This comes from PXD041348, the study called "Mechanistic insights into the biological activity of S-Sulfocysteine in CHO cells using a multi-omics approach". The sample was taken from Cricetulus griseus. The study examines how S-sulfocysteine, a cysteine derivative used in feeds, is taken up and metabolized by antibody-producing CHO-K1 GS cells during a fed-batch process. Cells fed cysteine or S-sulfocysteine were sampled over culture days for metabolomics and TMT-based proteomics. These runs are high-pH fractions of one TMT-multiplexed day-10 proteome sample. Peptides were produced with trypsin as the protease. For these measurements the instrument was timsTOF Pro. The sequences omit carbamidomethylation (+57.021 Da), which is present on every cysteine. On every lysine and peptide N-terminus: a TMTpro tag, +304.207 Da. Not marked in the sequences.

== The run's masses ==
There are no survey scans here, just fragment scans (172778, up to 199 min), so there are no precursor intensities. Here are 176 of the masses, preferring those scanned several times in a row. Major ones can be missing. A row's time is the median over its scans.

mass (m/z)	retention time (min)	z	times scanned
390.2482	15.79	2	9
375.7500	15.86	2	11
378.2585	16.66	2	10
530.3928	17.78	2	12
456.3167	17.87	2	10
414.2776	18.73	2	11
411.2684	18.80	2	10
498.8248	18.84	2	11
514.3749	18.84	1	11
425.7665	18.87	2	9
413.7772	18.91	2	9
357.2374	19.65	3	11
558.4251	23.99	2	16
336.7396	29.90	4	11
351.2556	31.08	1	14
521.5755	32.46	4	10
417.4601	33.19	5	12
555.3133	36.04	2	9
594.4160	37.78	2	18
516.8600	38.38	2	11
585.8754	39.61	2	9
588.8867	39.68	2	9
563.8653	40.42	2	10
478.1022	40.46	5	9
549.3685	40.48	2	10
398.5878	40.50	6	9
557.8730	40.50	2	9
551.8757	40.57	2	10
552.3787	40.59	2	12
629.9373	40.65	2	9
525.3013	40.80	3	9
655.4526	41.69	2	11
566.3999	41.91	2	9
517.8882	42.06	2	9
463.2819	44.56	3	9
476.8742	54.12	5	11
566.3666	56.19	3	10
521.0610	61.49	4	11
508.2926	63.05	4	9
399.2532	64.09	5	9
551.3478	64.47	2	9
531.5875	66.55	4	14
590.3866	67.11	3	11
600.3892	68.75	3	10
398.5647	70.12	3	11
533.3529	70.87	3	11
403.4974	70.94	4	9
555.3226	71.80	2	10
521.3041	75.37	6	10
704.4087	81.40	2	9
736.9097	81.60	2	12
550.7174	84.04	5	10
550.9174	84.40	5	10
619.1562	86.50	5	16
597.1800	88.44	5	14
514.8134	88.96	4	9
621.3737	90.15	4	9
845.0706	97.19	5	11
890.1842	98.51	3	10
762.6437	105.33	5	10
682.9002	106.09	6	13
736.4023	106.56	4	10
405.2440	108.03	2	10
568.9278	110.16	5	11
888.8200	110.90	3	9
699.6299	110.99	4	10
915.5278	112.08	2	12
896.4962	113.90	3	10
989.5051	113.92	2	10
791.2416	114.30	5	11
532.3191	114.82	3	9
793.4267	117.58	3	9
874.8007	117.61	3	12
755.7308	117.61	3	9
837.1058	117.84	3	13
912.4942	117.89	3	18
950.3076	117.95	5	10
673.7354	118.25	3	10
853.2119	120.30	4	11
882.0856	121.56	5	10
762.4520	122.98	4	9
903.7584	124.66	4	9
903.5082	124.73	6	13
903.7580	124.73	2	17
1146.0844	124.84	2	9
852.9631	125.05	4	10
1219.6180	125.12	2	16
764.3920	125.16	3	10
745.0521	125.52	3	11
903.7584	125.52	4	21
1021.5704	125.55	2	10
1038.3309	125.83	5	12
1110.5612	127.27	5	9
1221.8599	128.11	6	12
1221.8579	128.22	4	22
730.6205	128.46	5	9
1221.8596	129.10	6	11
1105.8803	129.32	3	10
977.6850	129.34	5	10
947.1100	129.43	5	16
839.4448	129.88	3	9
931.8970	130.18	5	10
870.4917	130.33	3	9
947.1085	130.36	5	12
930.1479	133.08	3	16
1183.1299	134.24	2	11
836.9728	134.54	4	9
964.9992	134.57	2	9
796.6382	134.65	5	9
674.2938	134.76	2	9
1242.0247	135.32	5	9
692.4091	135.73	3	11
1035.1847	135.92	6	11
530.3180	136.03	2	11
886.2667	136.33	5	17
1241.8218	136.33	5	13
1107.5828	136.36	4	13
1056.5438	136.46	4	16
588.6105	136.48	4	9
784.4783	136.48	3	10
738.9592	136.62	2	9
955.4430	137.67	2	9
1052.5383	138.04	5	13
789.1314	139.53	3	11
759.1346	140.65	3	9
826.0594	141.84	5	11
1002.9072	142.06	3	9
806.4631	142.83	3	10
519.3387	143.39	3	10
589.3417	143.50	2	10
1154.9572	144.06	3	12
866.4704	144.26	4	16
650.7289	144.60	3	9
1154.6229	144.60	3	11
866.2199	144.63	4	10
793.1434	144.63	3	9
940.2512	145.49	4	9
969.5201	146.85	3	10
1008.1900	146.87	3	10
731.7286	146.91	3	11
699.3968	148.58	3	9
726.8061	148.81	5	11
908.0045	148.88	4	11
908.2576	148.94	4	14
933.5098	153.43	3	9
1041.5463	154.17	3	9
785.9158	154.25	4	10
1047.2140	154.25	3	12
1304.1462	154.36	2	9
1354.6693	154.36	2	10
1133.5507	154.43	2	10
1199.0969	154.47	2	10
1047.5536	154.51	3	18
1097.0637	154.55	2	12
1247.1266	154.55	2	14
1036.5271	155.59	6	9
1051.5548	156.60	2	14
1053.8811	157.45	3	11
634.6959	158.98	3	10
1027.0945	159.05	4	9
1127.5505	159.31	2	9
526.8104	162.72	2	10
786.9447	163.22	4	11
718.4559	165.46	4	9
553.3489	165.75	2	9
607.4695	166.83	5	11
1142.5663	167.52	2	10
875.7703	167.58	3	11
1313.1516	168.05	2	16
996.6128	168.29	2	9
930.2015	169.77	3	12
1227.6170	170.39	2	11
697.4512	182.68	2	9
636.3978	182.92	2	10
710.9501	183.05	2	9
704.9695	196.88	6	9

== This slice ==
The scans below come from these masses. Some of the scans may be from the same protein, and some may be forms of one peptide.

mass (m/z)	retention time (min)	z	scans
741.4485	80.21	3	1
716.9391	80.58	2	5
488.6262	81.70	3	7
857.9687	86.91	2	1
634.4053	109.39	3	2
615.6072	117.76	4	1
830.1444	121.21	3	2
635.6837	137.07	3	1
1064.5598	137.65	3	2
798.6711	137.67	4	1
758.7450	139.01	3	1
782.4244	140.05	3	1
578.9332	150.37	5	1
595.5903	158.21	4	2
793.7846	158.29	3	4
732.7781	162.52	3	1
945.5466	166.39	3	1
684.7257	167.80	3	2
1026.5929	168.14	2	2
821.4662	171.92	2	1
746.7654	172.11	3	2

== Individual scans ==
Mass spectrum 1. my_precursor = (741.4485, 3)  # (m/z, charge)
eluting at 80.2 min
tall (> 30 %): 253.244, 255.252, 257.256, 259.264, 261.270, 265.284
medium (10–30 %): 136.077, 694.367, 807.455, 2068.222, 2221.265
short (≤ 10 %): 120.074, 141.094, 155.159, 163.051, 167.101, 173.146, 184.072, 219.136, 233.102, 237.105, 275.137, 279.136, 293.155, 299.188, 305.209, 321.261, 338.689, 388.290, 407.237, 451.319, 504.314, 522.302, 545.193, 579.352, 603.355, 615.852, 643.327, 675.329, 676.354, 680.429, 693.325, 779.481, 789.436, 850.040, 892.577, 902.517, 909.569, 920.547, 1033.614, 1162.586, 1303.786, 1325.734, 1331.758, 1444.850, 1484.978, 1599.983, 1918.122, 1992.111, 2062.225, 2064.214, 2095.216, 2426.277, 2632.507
Ranking: unidentified

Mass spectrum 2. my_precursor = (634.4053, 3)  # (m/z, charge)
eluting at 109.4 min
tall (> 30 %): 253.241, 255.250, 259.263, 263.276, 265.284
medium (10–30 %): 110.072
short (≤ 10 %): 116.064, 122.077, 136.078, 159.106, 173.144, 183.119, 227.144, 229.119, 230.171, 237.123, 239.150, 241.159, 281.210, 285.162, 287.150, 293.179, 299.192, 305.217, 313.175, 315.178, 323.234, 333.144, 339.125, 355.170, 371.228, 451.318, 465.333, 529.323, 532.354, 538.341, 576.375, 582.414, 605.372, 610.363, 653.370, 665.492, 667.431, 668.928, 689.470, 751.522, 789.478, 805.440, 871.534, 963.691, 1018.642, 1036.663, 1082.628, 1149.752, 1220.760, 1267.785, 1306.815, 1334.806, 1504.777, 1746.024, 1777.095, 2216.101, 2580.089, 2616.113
Ranking:
- KIWLVDSK, probability 0.90
Source protein: Malic enzyme (A0A8C2QNI5)
Assigned peaks: tag ion (305.22), y1+ (451.32), y3+ (653.37), b3+ (1036.66), b4+ (1149.75)

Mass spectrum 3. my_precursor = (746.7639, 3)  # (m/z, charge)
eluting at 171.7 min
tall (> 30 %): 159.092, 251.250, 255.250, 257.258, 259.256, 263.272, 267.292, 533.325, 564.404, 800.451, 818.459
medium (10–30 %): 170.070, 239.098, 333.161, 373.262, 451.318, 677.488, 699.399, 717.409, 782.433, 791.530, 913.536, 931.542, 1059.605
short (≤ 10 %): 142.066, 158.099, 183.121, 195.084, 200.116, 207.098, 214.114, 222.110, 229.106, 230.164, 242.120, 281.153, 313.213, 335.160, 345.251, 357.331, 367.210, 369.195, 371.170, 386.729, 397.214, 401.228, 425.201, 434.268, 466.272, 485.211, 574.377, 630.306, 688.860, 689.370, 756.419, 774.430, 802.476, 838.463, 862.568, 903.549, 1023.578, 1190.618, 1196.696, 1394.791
Ranking:
- IDPSTLQMWANILK, probability 0.99
Source protein: UDP-N-acetylglucosamine--peptide N-acetylglucosaminyltransferase 110 kDa subunit (Ogt, A0A8C2LUQ3)
Assigned peaks: W immonium (159.09), y1+ (451.32), b2+ (533.33), y2+ (564.40), y3+ (677.49), b4-H2O+ (699.40), b4+ (717.41), y4+ (791.53), b5-H2O+ (800.45), b5+ (818.46), y5+ (862.57), a6+ (903.55), b6-H2O+ (913.54), b6+ (931.54), b7+ (1059.61)

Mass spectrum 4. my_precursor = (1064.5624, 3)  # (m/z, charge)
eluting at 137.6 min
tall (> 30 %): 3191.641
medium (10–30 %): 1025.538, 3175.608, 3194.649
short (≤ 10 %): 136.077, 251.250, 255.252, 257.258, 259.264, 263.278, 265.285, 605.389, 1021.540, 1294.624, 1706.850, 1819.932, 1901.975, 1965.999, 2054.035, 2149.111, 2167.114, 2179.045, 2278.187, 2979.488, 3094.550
Ranking:
- KEYCISSDDLFSLPYCPGK, probability 0.90
Source protein: Thioredoxin reductase 1, cytoplasmic (A0A8C2M8P0)
Assigned peaks: Y immonium (136.08), y3+ (605.39), y6+ (1025.54), b9+ (1706.85), b10+ (1819.93), b12+ (2054.04), b13-H2O+ (2149.11), b13+ (2167.11), precursor+ (3191.64)

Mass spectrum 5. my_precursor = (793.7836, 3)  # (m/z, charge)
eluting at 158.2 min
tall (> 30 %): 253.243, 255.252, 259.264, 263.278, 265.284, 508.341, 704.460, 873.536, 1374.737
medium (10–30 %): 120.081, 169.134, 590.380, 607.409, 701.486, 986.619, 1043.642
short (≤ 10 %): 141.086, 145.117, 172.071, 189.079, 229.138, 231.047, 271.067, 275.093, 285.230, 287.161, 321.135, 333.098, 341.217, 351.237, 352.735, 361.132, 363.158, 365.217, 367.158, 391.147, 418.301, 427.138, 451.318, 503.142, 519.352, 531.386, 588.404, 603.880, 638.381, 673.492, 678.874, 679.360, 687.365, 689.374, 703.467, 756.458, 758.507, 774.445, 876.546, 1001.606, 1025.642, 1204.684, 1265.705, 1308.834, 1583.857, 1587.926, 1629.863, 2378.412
Ranking:
- ILGLGDLGCNGMGIPVGK, probability 0.99
Source protein: Malic enzyme (A0A8C2QNI5)
Assigned peaks: int NG (172.07), int LGLG (341.22), y4++ (352.74), b1+ (418.30), y1+ (451.32), y2+ (508.34), b2+ (531.39), b3+ (588.40), y3-NH3+ (590.38), y3+ (607.41), a4+ (673.49), b4+ (701.49), y4+ (704.46), b5+ (758.51), b6+ (873.54), b7+ (986.62), b8+ (1043.64), b11+ (1374.74)

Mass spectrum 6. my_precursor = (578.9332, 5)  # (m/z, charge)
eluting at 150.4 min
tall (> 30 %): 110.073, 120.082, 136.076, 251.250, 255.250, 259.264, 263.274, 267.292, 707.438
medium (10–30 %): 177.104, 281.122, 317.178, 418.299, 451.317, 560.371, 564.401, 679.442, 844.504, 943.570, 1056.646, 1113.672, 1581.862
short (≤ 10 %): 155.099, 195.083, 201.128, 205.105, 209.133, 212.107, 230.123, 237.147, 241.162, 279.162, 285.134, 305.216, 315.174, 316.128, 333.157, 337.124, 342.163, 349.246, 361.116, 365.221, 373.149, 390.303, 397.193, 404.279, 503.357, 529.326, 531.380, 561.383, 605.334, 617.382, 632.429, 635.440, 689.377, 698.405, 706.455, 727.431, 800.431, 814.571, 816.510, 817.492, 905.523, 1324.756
Ranking:
- VVGFHVLGPNAGEVTQGFAAALK, probability 0.99
Source protein: Thioredoxin reductase 1, cytoplasmic (A0A8C2M8P0)
Assigned peaks: H immonium (110.07), F immonium (120.08), tag ion (305.22), int QGF (333.16), b1+ (404.28), y1+ (451.32), b2+ (503.36), b3+ (560.37), y2+ (564.40), y3+ (635.44), a4+ (679.44), b11++ (698.41), b4+ (707.44), b5+ (844.50), b6+ (943.57), b7+ (1056.65), b8+ (1113.67), b10+ (1324.76), b13+ (1581.86)

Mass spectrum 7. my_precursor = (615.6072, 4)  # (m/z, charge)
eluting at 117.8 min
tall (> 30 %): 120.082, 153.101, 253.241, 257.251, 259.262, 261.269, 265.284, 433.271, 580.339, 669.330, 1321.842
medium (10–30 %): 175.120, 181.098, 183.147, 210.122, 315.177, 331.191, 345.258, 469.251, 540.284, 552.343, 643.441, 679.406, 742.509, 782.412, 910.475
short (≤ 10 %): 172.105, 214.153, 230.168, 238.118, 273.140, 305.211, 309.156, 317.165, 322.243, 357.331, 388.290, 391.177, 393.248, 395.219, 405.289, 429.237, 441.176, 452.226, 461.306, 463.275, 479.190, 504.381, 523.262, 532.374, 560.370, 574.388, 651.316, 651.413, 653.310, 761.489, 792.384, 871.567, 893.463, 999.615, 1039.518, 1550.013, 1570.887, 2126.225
Ranking:
- QFVPIKVEQIEAGT(-h2o)PGR, probability 0.85
- anything else, probability 0.15
Source protein: Thioredoxin reductase 1, cytoplasmic (A0A8C2M8P0)
Assigned peaks: F immonium (120.08), y1+ (175.12), int GT(-h2o)P (238.12), tag ion (305.21), int AGT(-h2o)P (309.16), b1+ (433.27), y5-NH3+ (452.23), y5+ (469.25), y6-NH3+ (523.26), y6+ (540.28), a2+ (552.34), b2+ (580.34), int PIK (643.44), y7-H2O+ (651.32), a3+ (651.41), y7+ (669.33), b3+ (679.41), int VPIK (742.51), y8+ (782.41), y9+ (910.48), int PIKVEQ (999.62), y10+ (1039.52), b6+ (1321.84), y12+ (1570.89)

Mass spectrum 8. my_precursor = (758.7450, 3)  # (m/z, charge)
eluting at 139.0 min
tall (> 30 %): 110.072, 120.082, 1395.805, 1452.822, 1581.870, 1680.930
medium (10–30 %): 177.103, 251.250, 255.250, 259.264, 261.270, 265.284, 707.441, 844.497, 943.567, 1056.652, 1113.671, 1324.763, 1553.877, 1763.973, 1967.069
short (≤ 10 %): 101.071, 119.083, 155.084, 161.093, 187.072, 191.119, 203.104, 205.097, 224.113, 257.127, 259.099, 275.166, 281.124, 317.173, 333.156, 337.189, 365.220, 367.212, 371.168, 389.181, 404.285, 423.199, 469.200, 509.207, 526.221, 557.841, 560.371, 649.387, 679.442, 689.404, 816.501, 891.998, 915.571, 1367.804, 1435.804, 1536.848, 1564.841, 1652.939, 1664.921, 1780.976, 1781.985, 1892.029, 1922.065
Relative to scan 6, this peptide measures about 616.42 Da lighter. The peaks in common include scan 6's b3+, b4+, b5+, b6+, b7+, b8+, b10+ and b13+.
Ranking:
- VVGFHVLGPNAGEVTQGFAA, probability 0.99
Source protein: Thioredoxin reductase 1, cytoplasmic (A0A8C2M8P0)
Assigned peaks: Q immonium (101.07), H immonium (110.07), F immonium (120.08), y2+ (161.09), int GF-CO (177.10), int GE (187.07), int GF (205.10), int QGF (333.16), b1+ (404.29), int PNAGE (469.20), b3+ (560.37), a4+ (679.44), b11-H2O++ (689.40), b4+ (707.44), a5+ (816.50), b5+ (844.50), a6+ (915.57), b6+ (943.57), b7+ (1056.65), b8+ (1113.67), b10+ (1324.76), a11+ (1367.80), b11+ (1395.81), b12-NH3+ (1435.80), b12+ (1452.82), a13+ (1553.88), b13-NH3+ (1564.84), b13+ (1581.87), a14+ (1652.94), b14+ (1680.93), b15-H2O+ (1763.97), b15+ (1781.99), b16-H2O+ (1892.03), b17+ (1967.07)

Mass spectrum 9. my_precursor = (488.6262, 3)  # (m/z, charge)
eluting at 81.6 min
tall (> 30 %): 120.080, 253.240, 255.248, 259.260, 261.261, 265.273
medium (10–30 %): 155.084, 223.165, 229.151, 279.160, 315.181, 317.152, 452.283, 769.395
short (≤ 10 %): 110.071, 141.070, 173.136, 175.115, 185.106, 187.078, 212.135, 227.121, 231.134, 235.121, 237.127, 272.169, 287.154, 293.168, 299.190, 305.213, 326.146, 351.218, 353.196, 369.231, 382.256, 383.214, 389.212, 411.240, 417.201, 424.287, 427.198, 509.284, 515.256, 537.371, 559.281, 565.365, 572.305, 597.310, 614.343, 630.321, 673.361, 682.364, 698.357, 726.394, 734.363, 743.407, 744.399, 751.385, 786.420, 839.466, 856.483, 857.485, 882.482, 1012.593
Ranking:
- FLIATGERPR, probability 0.99
Source protein: Thioredoxin reductase 1, cytoplasmic (A0A8C2M8P0)
Assigned peaks: F immonium (120.08), y2+ (272.17), y4++ (279.16), tag ion (305.21), y3-NH3+ (411.24), a1+ (424.29), b1+ (452.28), a2+ (537.37), b2+ (565.37), y5-NH3+ (597.31), y5+ (614.34), y6-NH3+ (698.36), y7-NH3+ (769.40), y7+ (786.42), y8-NH3+ (882.48), y9+ (1012.59)

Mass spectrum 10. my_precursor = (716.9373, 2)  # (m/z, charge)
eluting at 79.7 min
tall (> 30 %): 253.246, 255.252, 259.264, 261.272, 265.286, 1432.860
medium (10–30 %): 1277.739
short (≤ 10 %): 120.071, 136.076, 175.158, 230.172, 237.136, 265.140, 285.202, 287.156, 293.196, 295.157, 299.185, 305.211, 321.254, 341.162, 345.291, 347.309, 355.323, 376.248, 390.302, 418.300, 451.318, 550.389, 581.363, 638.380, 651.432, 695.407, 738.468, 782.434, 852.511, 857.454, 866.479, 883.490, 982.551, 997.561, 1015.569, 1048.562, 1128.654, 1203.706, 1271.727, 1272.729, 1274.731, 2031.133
Ranking:
- LYGGSTVK, probability 0.90
Source protein: Thioredoxin reductase 1, cytoplasmic (A0A8C2M8P0)
Assigned peaks: Y immonium (136.08), a1+ (390.30), b1+ (418.30), y1+ (451.32), y2+ (550.39), b2+ (581.36), b3+ (638.38), y3+ (651.43), b4+ (695.41), y4+ (738.47), b5+ (782.43), y6+ (852.51), b6+ (883.49), b7+ (982.55), y7-H2O+ (997.56), y7+ (1015.57), precursor+ (1432.86)

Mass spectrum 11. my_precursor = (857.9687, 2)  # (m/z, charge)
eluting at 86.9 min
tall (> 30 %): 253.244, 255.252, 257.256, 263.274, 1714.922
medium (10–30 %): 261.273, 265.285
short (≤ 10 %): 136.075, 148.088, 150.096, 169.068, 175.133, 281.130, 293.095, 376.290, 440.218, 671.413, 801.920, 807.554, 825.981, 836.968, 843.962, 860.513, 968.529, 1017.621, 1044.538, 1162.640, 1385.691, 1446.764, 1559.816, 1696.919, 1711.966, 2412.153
Ranking:
- VYYENAYGK, probability 0.60
- anything else, probability 0.40
Source protein: Thioredoxin reductase 1, cytoplasmic (A0A8C2M8P0), if the peptide is right
Assigned peaks: Y immonium (136.08), a1+ (376.29), y3+ (671.41), b6+ (1044.54), precursor+ (1714.92)

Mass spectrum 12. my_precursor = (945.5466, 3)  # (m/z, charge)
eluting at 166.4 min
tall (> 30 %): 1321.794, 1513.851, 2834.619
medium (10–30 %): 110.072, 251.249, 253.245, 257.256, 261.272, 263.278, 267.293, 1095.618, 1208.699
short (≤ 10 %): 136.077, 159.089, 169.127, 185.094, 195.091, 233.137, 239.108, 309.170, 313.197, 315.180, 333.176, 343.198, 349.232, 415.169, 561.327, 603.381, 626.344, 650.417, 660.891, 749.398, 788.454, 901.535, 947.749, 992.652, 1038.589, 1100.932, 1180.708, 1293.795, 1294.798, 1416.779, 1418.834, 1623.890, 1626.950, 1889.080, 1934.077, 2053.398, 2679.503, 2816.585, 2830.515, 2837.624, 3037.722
Ranking:
- QQLNIHGLLPPSFISQEIQVLR, probability 0.90
Source protein: Malic enzyme (A0A8C2QNI5)
Assigned peaks: H immonium (110.07), b2+ (561.33), b4+ (788.45), b5+ (901.54), b6+ (1038.59), b7+ (1095.62), a8+ (1180.71), b8+ (1208.70), a9+ (1293.80), a9+ 13C (1294.80), b9+ (1321.79), y12+ (1416.78), b10+ (1418.83), y13+ (1513.85), y17+ (1934.08), precursor+ (2834.62)

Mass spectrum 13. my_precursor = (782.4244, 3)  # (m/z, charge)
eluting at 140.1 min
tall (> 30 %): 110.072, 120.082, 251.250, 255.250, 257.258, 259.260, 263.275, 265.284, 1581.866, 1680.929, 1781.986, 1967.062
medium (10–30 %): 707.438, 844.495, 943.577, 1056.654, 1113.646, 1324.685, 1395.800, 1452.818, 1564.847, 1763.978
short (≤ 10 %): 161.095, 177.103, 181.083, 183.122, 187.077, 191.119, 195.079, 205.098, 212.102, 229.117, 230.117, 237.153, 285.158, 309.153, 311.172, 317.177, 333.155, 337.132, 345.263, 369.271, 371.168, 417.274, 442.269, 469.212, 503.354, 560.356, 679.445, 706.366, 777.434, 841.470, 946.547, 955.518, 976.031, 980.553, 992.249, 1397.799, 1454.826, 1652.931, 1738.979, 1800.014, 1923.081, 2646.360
Relative to scan 8, this peptide measures about 71.04 Da heavier. Shared peaks include scan 8's b7+, b11+, b12+, b13+, b14+, b15+, b17+ and y2+.
Ranking:
- VVGFHVLGPNAGEVTQGFAAA, probability 0.99
Source protein: Thioredoxin reductase 1, cytoplasmic (A0A8C2M8P0)
Assigned peaks: H immonium (110.07), F immonium (120.08), y2+ (161.10), int GF-CO (177.10), int GF (205.10), int PN (212.10), int EV (229.12), int QGF (333.16), b2+ (503.35), a4+ (679.45), b4+ (707.44), b5+ (844.50), b6+ (943.58), b16++ (955.52), b7+ (1056.65), b11+ (1395.80), b12+ (1452.82), b13-NH3+ (1564.85), b13+ (1581.87), a14+ (1652.93), b14+ (1680.93), b15-H2O+ (1763.98), b15+ (1781.99), b17+ (1967.06)

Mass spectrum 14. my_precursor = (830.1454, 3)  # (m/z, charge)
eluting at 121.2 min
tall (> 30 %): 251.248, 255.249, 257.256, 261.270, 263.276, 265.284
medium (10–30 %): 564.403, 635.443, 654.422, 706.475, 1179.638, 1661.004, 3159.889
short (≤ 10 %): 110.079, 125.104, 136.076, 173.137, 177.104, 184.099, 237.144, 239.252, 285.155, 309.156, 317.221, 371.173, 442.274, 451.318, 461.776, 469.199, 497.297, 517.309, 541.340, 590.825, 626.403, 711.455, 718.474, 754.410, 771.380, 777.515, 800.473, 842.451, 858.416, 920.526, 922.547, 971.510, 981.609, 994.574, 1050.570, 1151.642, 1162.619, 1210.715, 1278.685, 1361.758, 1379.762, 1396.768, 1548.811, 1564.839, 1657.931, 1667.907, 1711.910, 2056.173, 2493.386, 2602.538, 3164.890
Relative to scan 6, this peptide measures about 402.22 Da lighter. The peaks in common include scan 6's y1+, y2+ and y3+. Shifted by that mass, divided by the ion's charge: that scan's b7+ to 654.42 (b3+ here), b8+ to 711.46 (b4+ here), b10+ to 922.55 (b6+ here), b11++ to 497.30 (b7++ here), b13+ to 1179.64 (b9+ here).
Ranking:
- HVLGPNAGEVTQGFAAALK, probability 0.99
Source protein: Thioredoxin reductase 1, cytoplasmic (A0A8C2M8P0)
Assigned peaks: b1+ (442.27), y1+ (451.32), b6++ (461.78), b7++ (497.30), b2+ (541.34), y2+ (564.40), y3+ (635.44), b3+ (654.42), y4+ (706.48), b4+ (711.46), b12++ (754.41), y5+ (777.52), b6+ (922.55), y7+ (981.61), b9-NH3+ (1162.62), b9+ (1179.64), y9+ (1210.72), b11-H2O+ (1361.76), b11+ (1379.76), b13+ (1564.84), b14+ (1711.91)

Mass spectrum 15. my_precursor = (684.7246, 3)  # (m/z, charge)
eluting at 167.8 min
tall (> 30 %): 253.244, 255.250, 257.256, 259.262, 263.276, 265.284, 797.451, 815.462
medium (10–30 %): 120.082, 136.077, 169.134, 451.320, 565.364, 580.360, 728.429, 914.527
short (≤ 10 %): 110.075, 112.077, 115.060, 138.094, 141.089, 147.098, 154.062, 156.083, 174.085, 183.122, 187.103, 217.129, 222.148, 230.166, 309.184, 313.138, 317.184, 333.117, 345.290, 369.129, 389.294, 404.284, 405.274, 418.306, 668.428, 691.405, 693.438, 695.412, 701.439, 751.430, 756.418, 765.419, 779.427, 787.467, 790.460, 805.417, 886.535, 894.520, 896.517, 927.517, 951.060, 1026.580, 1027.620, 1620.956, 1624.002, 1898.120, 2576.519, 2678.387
Ranking:
- LFYSVLMSNIEK, probability 0.99
Source protein: Malic enzyme (A0A8C2QNI5)
Assigned peaks: F immonium (120.08), Y immonium (136.08), y1+ (451.32), b2+ (565.36), y2+ (580.36), y3+ (693.44), b3+ (728.43), a4+ (787.47), y4-NH3+ (790.46), b4-H2O+ (797.45), b4+ (815.46), a5+ (886.54), y5+ (894.52), b5-H2O+ (896.52), b5+ (914.53), precursor++ (1026.58), b6+ (1027.62)

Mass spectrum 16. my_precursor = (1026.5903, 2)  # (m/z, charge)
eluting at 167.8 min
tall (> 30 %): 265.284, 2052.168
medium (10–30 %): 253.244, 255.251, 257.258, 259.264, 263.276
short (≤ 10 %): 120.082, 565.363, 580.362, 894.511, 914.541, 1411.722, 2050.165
Same neutral mass as scan 15, in a different charge state and at about the same time. Recurring here: that scan's b2+, b5+, y2+ and y5+.
Ranking:
- LFYSVLMSNIEK, probability 0.90
Source protein: Malic enzyme (A0A8C2QNI5)
Assigned peaks: F immonium (120.08), b2+ (565.36), y2+ (580.36), y5+ (894.51), b5+ (914.54), precursor+ (2052.17)

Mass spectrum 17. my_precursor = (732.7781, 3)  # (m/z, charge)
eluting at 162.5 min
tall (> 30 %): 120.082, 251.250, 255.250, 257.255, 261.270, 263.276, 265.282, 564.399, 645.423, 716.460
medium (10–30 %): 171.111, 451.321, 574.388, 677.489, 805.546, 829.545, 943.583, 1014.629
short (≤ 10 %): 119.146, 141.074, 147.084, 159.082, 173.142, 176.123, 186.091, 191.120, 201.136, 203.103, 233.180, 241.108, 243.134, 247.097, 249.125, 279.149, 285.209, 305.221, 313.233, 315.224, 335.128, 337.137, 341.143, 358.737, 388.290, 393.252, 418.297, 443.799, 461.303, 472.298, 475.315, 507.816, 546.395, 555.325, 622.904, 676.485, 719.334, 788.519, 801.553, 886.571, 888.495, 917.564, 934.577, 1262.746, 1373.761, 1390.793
Ranking:
- IGVAAIGGAFTEQILK, probability 0.99
Source protein: Malic enzyme (A0A8C2QNI5)
Assigned peaks: F immonium (120.08), int VA (171.11), int FT (249.13), b1+ (418.30), y1+ (451.32), b2+ (475.32), a3+ (546.40), y2+ (564.40), b3+ (574.39), b4+ (645.42), y3+ (677.49), b5+ (716.46), y4-NH3+ (788.52), a6+ (801.55), y4+ (805.55), b6+ (829.55), b7+ (886.57), y5-NH3+ (917.56), y5+ (934.58), b8+ (943.58), b9+ (1014.63), b11+ (1262.75), b12-H2O+ (1373.76)

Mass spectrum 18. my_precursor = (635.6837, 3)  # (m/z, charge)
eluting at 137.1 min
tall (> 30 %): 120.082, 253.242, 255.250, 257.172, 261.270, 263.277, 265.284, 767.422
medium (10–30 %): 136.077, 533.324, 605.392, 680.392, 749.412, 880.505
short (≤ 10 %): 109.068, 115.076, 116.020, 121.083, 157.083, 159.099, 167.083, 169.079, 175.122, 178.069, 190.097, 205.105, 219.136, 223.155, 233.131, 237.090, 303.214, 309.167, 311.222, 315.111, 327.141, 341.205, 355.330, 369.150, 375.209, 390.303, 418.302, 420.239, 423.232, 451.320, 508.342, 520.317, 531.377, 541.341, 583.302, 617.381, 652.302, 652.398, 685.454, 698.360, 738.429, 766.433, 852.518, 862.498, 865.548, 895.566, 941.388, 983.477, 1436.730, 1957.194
Ranking:
- DLFSLPYCPGK, probability 0.99
Source protein: Thioredoxin reductase 1, cytoplasmic (A0A8C2M8P0)
Assigned peaks: F immonium (120.08), Y immonium (136.08), int CPG (315.11), b1+ (420.24), y1+ (451.32), y2+ (508.34), b2+ (533.32), y3+ (605.39), a3+ (652.40), b3+ (680.39), b4-H2O+ (749.41), b4+ (767.42), a5+ (852.52), b5-H2O+ (862.50), b5+ (880.51), b10-H2O+ (1436.73)

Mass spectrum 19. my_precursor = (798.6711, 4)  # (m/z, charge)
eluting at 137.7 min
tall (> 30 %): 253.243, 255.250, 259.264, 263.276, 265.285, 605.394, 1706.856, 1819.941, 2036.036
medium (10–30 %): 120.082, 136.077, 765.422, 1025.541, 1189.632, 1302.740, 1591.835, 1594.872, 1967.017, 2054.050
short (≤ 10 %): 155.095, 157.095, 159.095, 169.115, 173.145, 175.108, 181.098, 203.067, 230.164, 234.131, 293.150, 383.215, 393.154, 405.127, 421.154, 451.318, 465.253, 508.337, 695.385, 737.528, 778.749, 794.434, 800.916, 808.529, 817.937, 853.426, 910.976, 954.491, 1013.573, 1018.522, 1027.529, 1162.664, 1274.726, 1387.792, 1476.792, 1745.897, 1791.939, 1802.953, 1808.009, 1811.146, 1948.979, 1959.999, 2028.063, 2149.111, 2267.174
Same neutral mass as scan 4, at another charge and at about the same time. Recurring here: scan 4's b9+, b10+, b12+, y3+ and y6+.
Ranking:
- KEYCISSDDLFSLPYCPGK, probability 0.99
Source protein: Thioredoxin reductase 1, cytoplasmic (A0A8C2M8P0)
Assigned peaks: F immonium (120.08), Y immonium (136.08), int SD (203.07), y4++ (383.22), int SSDD (405.13), int PYC (421.15), y1+ (451.32), y2+ (508.34), y3+ (605.39), b6++ (695.39), b1+ (737.53), y4+ (765.42), y11++ (800.92), b12-H2O++ (1018.52), y6+ (1025.54), b12++ (1027.53), b4+ (1189.63), b5+ (1302.74), b7+ (1476.79), b8+ (1591.84), b9+ (1706.86), a10+ (1791.94), b10+ (1819.94), b11-H2O+ (1948.98), b11+ (1967.02), b12-H2O+ (2036.04), b12+ (2054.05), b13-H2O+ (2149.11)

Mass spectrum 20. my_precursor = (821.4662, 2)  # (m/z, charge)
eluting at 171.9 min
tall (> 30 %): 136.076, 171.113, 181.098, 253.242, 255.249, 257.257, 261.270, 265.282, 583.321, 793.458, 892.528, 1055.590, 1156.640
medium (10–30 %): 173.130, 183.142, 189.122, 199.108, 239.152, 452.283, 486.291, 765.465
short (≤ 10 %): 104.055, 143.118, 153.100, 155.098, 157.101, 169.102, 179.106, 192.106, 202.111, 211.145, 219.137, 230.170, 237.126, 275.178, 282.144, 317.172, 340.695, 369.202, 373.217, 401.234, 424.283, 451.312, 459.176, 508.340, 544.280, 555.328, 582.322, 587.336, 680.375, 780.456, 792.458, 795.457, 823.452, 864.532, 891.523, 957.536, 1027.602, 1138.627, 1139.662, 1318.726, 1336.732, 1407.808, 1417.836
Ranking:
- FMPIVYTPTVGL, probability 0.99
Source protein: Malic enzyme (A0A8C2QNI5)
Assigned peaks: M immonium (104.06), Y immonium (136.08), y2-H2O+ (171.11), int TP-H2O (181.10), y2+ (189.12), int TP (199.11), int PI (211.15), a1+ (424.28), b1+ (452.28), y5+ (486.29), a2+ (555.33), b2+ (583.32), y6+ (587.34), b3+ (680.38), a4+ (765.47), b4+ (793.46), a5+ (864.53), b5+ (892.53), b6+ (1055.59), b7-H2O+ (1138.63), b7+ (1156.64), b9-H2O+ (1336.73)

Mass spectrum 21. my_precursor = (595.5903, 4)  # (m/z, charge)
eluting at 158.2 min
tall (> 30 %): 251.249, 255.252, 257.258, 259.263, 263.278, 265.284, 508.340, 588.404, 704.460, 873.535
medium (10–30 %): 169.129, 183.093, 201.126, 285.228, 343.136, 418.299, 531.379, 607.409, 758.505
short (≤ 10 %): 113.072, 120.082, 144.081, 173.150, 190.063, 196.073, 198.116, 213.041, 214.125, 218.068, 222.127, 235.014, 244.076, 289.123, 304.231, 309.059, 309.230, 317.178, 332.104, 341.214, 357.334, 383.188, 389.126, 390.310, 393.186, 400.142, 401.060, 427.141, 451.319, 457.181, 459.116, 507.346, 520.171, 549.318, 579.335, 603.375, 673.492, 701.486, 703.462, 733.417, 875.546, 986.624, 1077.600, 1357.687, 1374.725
The same neutral mass as scan 5, in a different charge state and at about the same time. Shared peaks include scan 5's b5+, b6+, b7+, b11+, y1+, y2+, y3+ and y4+.
Ranking:
- ILGLGDLGCNGMGIPVGK, probability 0.99
Source protein: Malic enzyme (A0A8C2QNI5)
Assigned peaks: int GCN (332.10), int GCNG (389.13), b1+ (418.30), y1+ (451.32), y2+ (508.34), b2+ (531.38), b3+ (588.40), y3+ (607.41), a4+ (673.49), b4+ (701.49), y4+ (704.46), b5+ (758.51), b6+ (873.54), b7+ (986.62), b11+ (1374.73)

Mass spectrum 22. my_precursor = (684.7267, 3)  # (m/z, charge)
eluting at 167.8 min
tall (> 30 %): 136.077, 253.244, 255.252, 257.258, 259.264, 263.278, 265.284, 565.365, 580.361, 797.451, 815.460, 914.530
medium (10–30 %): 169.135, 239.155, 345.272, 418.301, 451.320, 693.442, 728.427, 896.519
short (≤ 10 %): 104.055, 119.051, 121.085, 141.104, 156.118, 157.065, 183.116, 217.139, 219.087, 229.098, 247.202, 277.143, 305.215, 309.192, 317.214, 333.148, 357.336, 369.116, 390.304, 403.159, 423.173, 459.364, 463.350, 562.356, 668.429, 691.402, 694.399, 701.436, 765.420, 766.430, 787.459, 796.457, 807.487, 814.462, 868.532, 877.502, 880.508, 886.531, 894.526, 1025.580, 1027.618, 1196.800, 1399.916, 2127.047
Same precursor as scan 15 and at about the same time. The peaks in common include scan 15's b3+, b4+, b5+, b6+, y1+, y2+, y3+ and y5+.
Ranking:
- LFYSVLMSNIEK, probability 0.99
Source protein: Malic enzyme (A0A8C2QNI5)
Assigned peaks: M immonium (104.06), Y immonium (136.08), tag ion (305.22), a1+ (390.30), b1+ (418.30), y1+ (451.32), y2-H2O+ (562.36), b2+ (565.37), y2+ (580.36), y3+ (693.44), b3+ (728.43), b4-H2O+ (797.45), y4+ (807.49), b4+ (815.46), y5-NH3+ (877.50), a5+ (886.53), y5+ (894.53), b5-H2O+ (896.52), b5+ (914.53), b6+ (1027.62)

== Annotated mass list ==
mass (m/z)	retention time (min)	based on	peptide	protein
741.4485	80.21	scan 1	unknown	-
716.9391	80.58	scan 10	LYGGSTVK	Thioredoxin reductase 1, cytoplasmic (A0A8C2M8P0)
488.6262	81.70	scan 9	FLIATGERPR	Thioredoxin reductase 1, cytoplasmic (A0A8C2M8P0)
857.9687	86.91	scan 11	VYYENAYGK (uncertain)	Thioredoxin reductase 1, cytoplasmic (A0A8C2M8P0), if the peptide is right
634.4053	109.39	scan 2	KIWLVDSK	Malic enzyme (A0A8C2QNI5)
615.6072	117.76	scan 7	QFVPIKVEQIEAGT(-h2o)PGR	Thioredoxin reductase 1, cytoplasmic (A0A8C2M8P0)
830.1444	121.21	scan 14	HVLGPNAGEVTQGFAAALK	Thioredoxin reductase 1, cytoplasmic (A0A8C2M8P0)
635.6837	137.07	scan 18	DLFSLPYCPGK	Thioredoxin reductase 1, cytoplasmic (A0A8C2M8P0)
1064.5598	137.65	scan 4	KEYCISSDDLFSLPYCPGK	Thioredoxin reductase 1, cytoplasmic (A0A8C2M8P0)
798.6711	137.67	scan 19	KEYCISSDDLFSLPYCPGK	Thioredoxin reductase 1, cytoplasmic (A0A8C2M8P0)
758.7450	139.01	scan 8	VVGFHVLGPNAGEVTQGFAA	Thioredoxin reductase 1, cytoplasmic (A0A8C2M8P0)
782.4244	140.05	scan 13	VVGFHVLGPNAGEVTQGFAAA	Thioredoxin reductase 1, cytoplasmic (A0A8C2M8P0)
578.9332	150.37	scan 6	VVGFHVLGPNAGEVTQGFAAALK	Thioredoxin reductase 1, cytoplasmic (A0A8C2M8P0)
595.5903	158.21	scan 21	ILGLGDLGCNGMGIPVGK	Malic enzyme (A0A8C2QNI5)
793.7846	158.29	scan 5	ILGLGDLGCNGMGIPVGK	Malic enzyme (A0A8C2QNI5)
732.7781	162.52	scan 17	IGVAAIGGAFTEQILK	Malic enzyme (A0A8C2QNI5)
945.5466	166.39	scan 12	QQLNIHGLLPPSFISQEIQVLR	Malic enzyme (A0A8C2QNI5)
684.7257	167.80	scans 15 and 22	LFYSVLMSNIEK	Malic enzyme (A0A8C2QNI5)
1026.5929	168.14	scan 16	LFYSVLMSNIEK	Malic enzyme (A0A8C2QNI5)
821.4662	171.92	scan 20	FMPIVYTPTVGL	Malic enzyme (A0A8C2QNI5)
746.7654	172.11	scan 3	IDPSTLQMWANILK	Ogt

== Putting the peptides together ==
- Scans 2, 5, 12, 15, 16, 17, 20, 21 and 22: 6 peptides of Malic enzyme (A0A8C2QNI5). These scans cover residues 36-57, 85-108, 156-173, 330-337 and 377-392 of its 578 residues.
- Scans 4, 6, 7, 8, 9, 10, 13, 14, 18 and 19: 9 peptides of Thioredoxin reductase 1, cytoplasmic (A0A8C2M8P0). These scans cover residues 295-304, 312-330, 388-404, 495-502 and 573-595 of its 635 residues. Scan 11 may belong here too.